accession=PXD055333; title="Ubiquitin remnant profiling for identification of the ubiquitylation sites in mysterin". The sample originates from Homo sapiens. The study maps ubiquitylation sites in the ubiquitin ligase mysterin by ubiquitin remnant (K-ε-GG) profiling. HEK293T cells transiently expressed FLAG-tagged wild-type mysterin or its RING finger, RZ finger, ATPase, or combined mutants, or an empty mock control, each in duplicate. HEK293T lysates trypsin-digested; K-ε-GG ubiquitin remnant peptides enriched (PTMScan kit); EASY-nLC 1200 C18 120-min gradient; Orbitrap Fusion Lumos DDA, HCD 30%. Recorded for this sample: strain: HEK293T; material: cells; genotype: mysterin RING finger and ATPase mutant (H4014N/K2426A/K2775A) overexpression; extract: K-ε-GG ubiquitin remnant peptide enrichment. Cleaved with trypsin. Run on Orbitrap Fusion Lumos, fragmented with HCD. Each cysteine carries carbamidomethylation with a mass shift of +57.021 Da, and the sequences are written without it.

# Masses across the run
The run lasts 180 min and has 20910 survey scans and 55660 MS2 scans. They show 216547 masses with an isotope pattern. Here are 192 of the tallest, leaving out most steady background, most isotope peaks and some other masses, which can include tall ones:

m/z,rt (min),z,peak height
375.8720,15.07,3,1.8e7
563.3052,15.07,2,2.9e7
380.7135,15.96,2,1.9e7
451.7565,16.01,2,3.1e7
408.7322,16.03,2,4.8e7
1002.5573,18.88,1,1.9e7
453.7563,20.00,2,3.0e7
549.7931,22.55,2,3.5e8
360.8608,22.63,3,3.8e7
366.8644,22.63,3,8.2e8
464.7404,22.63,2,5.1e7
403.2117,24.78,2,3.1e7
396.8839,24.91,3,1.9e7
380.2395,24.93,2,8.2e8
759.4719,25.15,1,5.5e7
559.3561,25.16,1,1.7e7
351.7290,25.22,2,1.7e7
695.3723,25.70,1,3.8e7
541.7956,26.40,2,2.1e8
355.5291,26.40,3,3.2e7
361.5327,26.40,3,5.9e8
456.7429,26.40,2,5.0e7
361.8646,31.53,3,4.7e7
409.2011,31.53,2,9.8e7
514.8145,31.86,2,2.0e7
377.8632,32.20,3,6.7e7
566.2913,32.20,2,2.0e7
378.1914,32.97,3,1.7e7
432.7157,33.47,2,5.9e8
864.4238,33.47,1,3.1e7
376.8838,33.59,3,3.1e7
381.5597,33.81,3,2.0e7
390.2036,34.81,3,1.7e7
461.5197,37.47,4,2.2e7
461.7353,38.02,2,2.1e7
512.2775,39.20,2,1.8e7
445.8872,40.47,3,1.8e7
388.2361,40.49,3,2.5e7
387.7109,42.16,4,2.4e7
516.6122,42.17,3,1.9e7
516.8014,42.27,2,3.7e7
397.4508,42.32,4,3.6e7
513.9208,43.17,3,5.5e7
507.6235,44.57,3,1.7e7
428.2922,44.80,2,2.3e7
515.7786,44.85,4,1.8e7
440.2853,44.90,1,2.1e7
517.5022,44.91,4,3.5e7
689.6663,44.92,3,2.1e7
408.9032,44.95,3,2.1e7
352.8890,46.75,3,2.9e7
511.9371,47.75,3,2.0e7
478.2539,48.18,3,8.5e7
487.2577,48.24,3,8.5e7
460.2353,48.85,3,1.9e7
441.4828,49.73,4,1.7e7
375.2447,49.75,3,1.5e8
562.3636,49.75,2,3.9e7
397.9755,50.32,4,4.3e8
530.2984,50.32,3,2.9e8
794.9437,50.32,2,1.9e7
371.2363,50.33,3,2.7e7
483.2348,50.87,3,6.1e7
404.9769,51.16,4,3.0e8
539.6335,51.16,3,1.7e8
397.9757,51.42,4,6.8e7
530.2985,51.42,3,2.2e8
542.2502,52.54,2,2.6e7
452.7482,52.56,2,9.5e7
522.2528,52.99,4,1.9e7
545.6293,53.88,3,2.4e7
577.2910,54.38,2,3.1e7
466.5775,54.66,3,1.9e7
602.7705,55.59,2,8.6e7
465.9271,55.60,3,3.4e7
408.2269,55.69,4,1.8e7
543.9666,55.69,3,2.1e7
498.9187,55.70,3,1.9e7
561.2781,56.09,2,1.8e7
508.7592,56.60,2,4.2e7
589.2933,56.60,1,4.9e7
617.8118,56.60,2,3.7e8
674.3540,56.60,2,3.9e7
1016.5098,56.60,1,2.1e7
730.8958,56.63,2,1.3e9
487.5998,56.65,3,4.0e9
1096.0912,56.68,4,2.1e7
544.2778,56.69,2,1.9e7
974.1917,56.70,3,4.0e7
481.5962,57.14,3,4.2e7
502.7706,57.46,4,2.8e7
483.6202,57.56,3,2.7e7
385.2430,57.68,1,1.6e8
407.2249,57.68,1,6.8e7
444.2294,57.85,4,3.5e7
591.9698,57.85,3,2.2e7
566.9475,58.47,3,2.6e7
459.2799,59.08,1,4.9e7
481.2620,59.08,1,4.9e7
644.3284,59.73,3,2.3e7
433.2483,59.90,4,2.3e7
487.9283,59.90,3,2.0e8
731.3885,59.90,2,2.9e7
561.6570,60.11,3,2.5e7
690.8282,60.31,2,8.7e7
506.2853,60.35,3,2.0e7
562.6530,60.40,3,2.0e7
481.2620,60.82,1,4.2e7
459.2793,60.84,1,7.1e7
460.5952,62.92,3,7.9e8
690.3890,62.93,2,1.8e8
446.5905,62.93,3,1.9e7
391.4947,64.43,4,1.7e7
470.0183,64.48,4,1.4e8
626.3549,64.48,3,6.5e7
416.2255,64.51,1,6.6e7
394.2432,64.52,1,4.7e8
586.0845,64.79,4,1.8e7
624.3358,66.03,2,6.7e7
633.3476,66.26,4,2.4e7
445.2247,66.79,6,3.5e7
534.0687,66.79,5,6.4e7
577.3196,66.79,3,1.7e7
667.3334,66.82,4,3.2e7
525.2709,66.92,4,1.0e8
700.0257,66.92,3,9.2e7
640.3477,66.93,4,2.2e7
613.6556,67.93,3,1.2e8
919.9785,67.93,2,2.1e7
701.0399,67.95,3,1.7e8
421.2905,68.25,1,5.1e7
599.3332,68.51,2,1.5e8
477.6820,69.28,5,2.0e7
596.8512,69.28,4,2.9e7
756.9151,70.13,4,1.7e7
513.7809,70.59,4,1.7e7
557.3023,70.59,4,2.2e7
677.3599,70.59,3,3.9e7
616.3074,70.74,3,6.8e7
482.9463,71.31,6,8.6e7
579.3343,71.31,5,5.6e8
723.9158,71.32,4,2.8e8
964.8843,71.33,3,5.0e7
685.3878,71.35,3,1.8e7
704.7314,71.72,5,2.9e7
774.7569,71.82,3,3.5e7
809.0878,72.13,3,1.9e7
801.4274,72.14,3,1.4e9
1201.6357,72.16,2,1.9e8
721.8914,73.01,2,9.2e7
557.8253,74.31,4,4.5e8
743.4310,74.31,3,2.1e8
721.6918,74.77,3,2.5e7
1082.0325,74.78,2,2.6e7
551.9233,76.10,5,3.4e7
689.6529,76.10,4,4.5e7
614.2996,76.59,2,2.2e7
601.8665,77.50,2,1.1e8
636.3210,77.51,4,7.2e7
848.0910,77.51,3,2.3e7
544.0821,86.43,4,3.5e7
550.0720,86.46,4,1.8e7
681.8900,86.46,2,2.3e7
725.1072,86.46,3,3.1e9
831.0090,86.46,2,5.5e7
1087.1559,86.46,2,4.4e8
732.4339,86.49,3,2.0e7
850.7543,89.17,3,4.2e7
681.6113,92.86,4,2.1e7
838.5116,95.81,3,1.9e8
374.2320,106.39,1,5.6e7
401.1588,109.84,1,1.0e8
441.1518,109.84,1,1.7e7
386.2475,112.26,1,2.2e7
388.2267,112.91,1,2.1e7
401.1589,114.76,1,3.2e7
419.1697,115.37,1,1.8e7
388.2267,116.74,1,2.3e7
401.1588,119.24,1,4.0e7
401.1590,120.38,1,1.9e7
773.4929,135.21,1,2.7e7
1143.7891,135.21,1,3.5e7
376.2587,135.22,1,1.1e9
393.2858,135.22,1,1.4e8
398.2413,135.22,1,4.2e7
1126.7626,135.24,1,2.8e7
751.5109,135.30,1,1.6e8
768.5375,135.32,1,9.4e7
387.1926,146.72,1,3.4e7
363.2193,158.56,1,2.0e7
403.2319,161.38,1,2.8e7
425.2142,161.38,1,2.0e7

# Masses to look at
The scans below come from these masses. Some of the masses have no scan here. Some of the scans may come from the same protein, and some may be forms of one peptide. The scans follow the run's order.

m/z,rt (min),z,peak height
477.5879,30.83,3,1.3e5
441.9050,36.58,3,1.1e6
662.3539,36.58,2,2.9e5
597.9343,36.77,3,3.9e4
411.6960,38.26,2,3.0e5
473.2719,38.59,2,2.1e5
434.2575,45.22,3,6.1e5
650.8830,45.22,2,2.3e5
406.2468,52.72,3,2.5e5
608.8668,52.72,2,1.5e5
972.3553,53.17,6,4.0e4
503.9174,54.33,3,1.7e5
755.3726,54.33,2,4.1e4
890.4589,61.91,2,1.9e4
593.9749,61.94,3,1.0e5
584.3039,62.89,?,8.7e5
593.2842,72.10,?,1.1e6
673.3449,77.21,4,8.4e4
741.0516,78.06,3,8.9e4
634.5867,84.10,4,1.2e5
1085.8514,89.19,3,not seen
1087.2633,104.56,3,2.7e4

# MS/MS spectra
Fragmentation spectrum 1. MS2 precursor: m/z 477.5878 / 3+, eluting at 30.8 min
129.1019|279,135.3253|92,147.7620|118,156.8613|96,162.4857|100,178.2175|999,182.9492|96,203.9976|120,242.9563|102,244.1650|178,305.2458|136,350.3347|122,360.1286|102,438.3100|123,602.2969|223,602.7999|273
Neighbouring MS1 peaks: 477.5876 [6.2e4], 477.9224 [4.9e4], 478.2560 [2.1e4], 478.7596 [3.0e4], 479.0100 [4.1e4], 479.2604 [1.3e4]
Ranked matches:
1. KVSSAEGAAKEEPK, probability 60%
2. something else, probability 40%
Peaks accounted for:
129.1019,y1-H2O
244.1650,y2
602.2969,y12++
602.7999,y12++ iso1

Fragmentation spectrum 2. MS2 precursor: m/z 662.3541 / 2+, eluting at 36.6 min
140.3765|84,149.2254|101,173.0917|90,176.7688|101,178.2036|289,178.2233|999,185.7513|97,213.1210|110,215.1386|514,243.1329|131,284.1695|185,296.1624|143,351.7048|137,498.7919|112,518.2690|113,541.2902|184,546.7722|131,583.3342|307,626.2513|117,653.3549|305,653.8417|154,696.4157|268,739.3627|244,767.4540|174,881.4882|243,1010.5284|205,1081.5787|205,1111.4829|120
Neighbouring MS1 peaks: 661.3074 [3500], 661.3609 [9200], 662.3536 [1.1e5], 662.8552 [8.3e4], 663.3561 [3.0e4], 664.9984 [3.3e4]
Ranked matches:
1. EIAENALGK(gg)HK, probability 98%
Peaks accounted for:
215.1386,a2
243.1329,b2
284.1695,y2
296.1624,b3-H2O
541.2902,y9++
583.3342,y4
653.3549,p-H2O++
653.8417,p-NH3++
696.4157,y5
767.4540,y6
881.4882,y7
1010.5284,y8
1081.5787,y9

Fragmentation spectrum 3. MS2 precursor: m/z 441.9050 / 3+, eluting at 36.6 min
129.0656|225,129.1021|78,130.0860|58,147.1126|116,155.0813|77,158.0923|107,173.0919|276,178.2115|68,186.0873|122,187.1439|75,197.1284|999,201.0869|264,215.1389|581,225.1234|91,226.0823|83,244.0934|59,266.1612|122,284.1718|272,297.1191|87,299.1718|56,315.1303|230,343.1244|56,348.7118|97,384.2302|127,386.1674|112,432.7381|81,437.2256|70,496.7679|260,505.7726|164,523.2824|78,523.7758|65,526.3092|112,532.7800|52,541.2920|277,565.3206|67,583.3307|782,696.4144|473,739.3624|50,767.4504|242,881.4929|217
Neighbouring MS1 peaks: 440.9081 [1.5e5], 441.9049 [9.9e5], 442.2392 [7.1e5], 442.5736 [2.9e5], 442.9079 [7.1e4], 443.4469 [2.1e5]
The same neutral mass as scan 2, in a different charge state and at about the same time. Recurring here: scan 2's y2, y4, y5, y6, y7 and y9++.
Ranked matches:
1. EIAENALGK(gg)HK, probability 99%
Peaks accounted for:
129.1021,y1-H2O
130.0860,y1-NH3
147.1126,y1
158.0923,int(NA-CO)
173.0919,int(AE-CO)
186.0873,int(NA)
201.0869,int(AE)
215.1389,a2
225.1234,b2-H2O
226.0823,int(EN-H2O)
244.0934,int(EN)
266.1612,y2-H2O
284.1718,y2
297.1191,int(AEN-H2O)
299.1718,int(NAL)
315.1303,int(AEN)
348.7118,y5++
384.2302,y6++
386.1674,int(AENA)
432.7381,y7-NH3++
437.2256,int(GK(gg)H)
496.7679,y8-H2O++
505.7726,y8++
526.3092,y3
532.7800,y9-NH3++
541.2920,y9++
565.3206,y4-H2O
583.3307,y4
696.4144,y5
767.4504,y6
881.4929,y7

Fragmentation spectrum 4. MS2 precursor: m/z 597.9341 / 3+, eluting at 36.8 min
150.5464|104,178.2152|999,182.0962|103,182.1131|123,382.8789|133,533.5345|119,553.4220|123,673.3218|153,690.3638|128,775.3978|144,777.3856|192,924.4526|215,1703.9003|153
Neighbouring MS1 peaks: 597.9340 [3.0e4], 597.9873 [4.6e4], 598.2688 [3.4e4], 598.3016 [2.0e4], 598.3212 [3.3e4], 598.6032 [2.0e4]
Ranked matches:
1. TEESPASDEAGEK(gg)EAK, probability 50%
2. TEESPASDEAGEKEAK(gg), probability 10%
3. something else, probability 40%
Peaks accounted for (best match):
673.3218,y12++
775.3978,y6

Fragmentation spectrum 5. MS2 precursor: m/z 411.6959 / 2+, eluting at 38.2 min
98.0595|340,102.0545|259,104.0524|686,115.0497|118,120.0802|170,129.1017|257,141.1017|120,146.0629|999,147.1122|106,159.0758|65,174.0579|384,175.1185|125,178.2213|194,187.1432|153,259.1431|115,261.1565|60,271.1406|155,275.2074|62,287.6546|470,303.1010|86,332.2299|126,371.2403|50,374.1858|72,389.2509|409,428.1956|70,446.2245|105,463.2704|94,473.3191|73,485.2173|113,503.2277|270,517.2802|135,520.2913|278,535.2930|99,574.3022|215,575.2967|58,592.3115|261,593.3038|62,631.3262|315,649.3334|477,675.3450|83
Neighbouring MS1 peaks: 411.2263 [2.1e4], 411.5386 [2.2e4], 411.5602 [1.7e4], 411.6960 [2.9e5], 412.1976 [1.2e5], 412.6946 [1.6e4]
Ranked matches: not identified

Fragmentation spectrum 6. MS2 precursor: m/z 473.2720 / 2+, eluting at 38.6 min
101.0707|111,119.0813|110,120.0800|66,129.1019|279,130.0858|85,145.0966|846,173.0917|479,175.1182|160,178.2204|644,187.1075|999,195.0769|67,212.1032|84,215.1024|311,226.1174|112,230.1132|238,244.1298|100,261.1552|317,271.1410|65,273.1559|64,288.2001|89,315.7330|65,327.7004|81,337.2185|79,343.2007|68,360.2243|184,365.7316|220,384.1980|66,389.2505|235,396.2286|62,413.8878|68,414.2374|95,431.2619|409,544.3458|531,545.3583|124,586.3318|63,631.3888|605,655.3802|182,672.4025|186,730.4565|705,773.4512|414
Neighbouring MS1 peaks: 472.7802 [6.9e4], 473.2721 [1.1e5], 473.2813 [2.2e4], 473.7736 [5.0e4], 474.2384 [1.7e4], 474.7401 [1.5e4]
Ranked matches:
1. TATQLAVNK, probability 99%
Peaks accounted for:
101.0707,imm(Q)
129.1019,y1-H2O
130.0858,y1-NH3
145.0966,a2
173.0917,b2
212.1032,int(TQ-H2O)
230.1132,int(TQ)
244.1298,y2-NH3
261.1552,y2
343.2007,y3-NH3
360.2243,y3
414.2374,y4-NH3
431.2619,y4
544.3458,y5
655.3802,y6-NH3
672.4025,y6
773.4512,y7

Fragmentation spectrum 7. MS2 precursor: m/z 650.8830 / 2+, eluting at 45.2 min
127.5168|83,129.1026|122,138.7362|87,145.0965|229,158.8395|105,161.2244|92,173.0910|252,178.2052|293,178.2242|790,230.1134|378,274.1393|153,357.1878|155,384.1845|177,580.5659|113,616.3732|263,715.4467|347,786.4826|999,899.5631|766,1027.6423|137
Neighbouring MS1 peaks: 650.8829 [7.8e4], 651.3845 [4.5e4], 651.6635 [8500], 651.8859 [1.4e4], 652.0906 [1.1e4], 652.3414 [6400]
Against scan 6, this peptide measures about 355.22 Da heavier. The peaks in common include scan 6's b2. Moved by the same mass: scan 6's y2 to 616.3732 (y4 here), y3 to 715.4467 (y5 here), y4 to 786.4826 (y6 here), y5 to 899.5631 (y7 here), y6 to 1027.6423 (y8 here).
Ranked matches:
1. TATQLAVNK(gg)IK, probability 98%
Peaks accounted for:
129.1026,y1-H2O
145.0965,a2
173.0910,b2
230.1134,int(TQ)
274.1393,b3
357.1878,int(NK(gg))
384.1845,b4-H2O
616.3732,y4
715.4467,y5
786.4826,y6
899.5631,y7
1027.6423,y8

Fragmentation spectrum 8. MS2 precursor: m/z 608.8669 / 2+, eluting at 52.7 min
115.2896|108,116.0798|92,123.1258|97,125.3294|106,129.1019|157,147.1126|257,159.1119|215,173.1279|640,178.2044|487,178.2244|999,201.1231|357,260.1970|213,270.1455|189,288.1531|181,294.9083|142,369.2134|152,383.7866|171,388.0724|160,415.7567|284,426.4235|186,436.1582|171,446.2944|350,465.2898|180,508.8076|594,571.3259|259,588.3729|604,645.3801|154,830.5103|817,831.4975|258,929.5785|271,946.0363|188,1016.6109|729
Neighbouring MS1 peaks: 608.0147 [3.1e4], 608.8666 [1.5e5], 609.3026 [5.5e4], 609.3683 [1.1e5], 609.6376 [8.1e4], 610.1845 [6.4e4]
Ranked matches:
1. SLSVK(gg)AASVLK, probability 99%
Peaks accounted for:
129.1019,y1-H2O
147.1126,y1
173.1279,a2
201.1231,b2
260.1970,y2
270.1455,b3-H2O
288.1531,b3
369.2134,b4-H2O
415.7567,y7++
446.2944,y4
465.2898,y8++
508.8076,y9++
588.3729,y6
830.5103,y7
929.5785,y8
1016.6109,y9

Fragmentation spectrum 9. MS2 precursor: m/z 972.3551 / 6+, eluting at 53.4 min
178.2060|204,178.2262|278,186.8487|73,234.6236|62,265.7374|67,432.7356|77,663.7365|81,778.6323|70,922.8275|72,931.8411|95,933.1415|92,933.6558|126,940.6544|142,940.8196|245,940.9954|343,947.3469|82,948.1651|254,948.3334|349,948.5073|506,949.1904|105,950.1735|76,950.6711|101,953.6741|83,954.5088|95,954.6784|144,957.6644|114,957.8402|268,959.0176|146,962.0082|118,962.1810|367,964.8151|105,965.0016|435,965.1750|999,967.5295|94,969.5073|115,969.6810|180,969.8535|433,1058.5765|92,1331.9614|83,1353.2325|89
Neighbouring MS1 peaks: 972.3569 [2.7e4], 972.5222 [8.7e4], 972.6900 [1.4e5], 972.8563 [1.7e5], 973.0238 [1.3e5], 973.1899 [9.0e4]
Ranked matches: not identified

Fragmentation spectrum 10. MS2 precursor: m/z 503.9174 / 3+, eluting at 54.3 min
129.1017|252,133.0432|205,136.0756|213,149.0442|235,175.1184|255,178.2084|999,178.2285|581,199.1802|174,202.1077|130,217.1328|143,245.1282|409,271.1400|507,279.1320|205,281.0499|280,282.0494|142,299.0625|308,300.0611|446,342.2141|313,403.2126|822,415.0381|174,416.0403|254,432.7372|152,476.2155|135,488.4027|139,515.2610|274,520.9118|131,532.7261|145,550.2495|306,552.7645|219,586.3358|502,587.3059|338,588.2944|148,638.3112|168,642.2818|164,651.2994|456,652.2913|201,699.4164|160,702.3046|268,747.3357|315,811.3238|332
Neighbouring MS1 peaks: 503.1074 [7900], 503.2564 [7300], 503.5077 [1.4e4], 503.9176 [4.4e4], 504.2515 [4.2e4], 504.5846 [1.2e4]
Ranked matches:
1. VK(gg)PFICTM(ox)PMR, probability 99%
Peaks accounted for:
133.0432,imm(C(cam))
175.1184,y1
202.1077,y3++
342.2141,b2
403.2126,y3
550.2495,y4
586.3358,b4
651.2994,y5
699.4164,b5
811.3238,y6

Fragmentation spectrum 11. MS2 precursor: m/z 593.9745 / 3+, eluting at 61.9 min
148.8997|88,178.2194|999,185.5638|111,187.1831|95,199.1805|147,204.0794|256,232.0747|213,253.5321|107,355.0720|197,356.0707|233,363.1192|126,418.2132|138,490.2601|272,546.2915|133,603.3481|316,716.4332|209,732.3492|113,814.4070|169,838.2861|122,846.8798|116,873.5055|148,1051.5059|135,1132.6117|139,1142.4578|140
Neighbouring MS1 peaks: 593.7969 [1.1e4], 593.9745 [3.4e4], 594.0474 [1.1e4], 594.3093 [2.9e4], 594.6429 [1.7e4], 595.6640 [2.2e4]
Ranked matches:
1. CAMTALSSK(gg)LISQQK, probability 90%
Peaks accounted for:
204.0794,a2
232.0747,b2
363.1192,b3
490.2601,y4
603.3481,y5
716.4332,y6
1132.6117,y9

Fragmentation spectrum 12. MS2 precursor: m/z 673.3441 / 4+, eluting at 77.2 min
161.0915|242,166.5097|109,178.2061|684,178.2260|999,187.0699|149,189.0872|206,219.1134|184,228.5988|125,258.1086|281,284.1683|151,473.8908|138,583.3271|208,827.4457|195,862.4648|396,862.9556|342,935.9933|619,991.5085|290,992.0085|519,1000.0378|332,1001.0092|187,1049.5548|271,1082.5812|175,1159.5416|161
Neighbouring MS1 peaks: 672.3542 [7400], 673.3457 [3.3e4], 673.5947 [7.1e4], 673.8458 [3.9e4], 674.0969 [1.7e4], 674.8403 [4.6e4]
Ranked matches:
1. STGEAFVQFASK(gg)EIAENALGK(gg)HK, probability 30%
2. something else, probability 70%
Peaks accounted for:
161.0915,a2
189.0872,b2
258.1086,int(GEA)
284.1683,y2
583.3271,y4
862.4648,y14++
935.9933,y15++
991.5085,y16-NH3++
992.0085,y16-NH3++ iso1
1000.0378,y16++
1049.5548,y17++

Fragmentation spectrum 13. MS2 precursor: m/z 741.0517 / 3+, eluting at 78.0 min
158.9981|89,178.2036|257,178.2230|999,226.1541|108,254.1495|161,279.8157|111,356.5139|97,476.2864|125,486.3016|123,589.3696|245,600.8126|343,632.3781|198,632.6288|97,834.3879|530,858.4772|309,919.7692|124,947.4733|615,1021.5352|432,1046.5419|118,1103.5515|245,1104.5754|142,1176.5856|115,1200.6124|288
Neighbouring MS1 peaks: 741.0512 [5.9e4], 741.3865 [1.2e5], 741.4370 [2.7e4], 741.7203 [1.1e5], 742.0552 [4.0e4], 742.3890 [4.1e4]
Ranked matches:
1. YK(gg)LLPEYPGVLSDVQEEK, probability 90%
Peaks accounted for:
254.1495,int(PGV)
600.8126,y11++
632.3781,b4
834.3879,y7
858.4772,b6
947.4733,y8
1021.5352,b7
1046.5419,y9
1200.6124,y11

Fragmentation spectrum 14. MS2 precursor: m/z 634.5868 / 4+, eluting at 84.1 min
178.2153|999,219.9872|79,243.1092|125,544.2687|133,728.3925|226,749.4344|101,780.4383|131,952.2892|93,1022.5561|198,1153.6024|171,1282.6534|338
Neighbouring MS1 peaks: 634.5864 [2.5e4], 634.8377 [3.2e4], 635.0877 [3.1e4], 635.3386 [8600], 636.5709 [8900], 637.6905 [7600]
Ranked matches:
1. AIKNDSVVAGGGAIEMELSK(gg)YLR, probability 60%
2. something else, probability 40%
Peaks accounted for:
243.1092,int(AGGG)
728.3925,b7
780.4383,y5
1022.5561,y7
1153.6024,y8
1282.6534,y9

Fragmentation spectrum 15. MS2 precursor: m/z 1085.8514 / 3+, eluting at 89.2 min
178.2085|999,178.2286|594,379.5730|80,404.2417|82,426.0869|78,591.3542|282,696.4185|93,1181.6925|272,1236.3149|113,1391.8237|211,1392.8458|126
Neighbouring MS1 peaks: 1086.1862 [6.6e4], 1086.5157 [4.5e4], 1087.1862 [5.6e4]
Ranked matches:
1. TMLEDLGM(ox)DDEGDDDPVPLPNVNAAILK(gg)K, probability 25%
2. TM(ox)LEDLGMDDEGDDDPVPLPNVNAAILK(gg)K, probability 25%
3. TM(ox)LEDLGMDDEGDDDPVPLPNVNAAILKK(gg), probability 5%
4. something else, probability 45%
Peaks accounted for (best match):
591.3542,y10++
696.4185,y12++
1181.6925,y10
1391.8237,y12

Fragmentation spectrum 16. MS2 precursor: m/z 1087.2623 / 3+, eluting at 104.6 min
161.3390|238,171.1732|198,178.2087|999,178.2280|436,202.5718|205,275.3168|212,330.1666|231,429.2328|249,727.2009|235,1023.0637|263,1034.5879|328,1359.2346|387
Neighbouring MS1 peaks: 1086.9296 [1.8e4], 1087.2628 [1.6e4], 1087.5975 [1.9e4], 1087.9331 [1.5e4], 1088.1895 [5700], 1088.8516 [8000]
Ranked matches:
1. ESLVLPIYEGIPVLNCWGALPLGGK(gg)ALHK at M+1, probability 50%
2. ESLVLPIYEGIPVLNCWGALPLGGKALHK(gg) at M+1, probability 10%
3. something else, probability 40%
Peaks accounted for (best match):
330.1666,b3
429.2328,b4
1023.0637,y18++
1359.2346,y24++

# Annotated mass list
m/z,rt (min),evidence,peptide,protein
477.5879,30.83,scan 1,KVSSAEGAAKEEPK (uncertain),"HMGN1, if the peptide is right"
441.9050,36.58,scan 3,EIAENALGK(gg)HK,HNRNPH3
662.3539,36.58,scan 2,EIAENALGK(gg)HK,HNRNPH3
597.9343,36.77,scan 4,TEESPASDEAGEK(gg)EAK (only a guess),"HMGN1, if the peptide is right"
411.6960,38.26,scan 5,not assigned,-
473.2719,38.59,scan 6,TATQLAVNK,CCT7
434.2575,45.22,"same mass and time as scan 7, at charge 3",TATQLAVNK(gg)IK,CCT7
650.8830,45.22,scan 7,TATQLAVNK(gg)IK,CCT7
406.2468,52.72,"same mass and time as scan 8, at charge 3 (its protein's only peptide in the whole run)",SLSVK(gg)AASVLK,PRKCI (rests on one peptide)
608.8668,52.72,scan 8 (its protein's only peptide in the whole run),SLSVK(gg)AASVLK,PRKCI (rests on one peptide)
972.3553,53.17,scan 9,not assigned,-
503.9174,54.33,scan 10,VK(gg)PFICTM(ox)PMR,CFAP20
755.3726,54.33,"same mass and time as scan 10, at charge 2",VK(gg)PFICTM(ox)PMR,CFAP20
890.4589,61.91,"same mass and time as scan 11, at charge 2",CAMTALSSK(gg)LISQQK,CCT7
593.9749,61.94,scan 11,CAMTALSSK(gg)LISQQK,CCT7
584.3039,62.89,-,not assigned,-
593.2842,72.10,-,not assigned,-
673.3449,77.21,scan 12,STGEAFVQFASK(gg)EIAENALGK(gg)HK (only a guess),"HNRNPH3, if the peptide is right"
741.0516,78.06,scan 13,YK(gg)LLPEYPGVLSDVQEEK,DHFR
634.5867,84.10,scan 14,AIKNDSVVAGGGAIEMELSK(gg)YLR (uncertain),"CCT7, if the peptide is right"
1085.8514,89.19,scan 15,TMLEDLGM(ox)DDEGDDDPVPLPNVNAAILK(gg)K (only a guess),"SKP1, if the peptide is right"
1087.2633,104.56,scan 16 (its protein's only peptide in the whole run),ESLVLPIYEGIPVLNCWGALPLGGK(gg)ALHK at M+1 (uncertain),"ACTR10, if the peptide is right (rests on one peptide)"

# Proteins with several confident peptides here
- Scans 6, 7 and 11: 3 peptides of T-complex protein 1 subunit eta (CCT7, Q99832). These scans cover residues 127-137 and 158-172 of its 543 residues. Scan 14 may belong here too.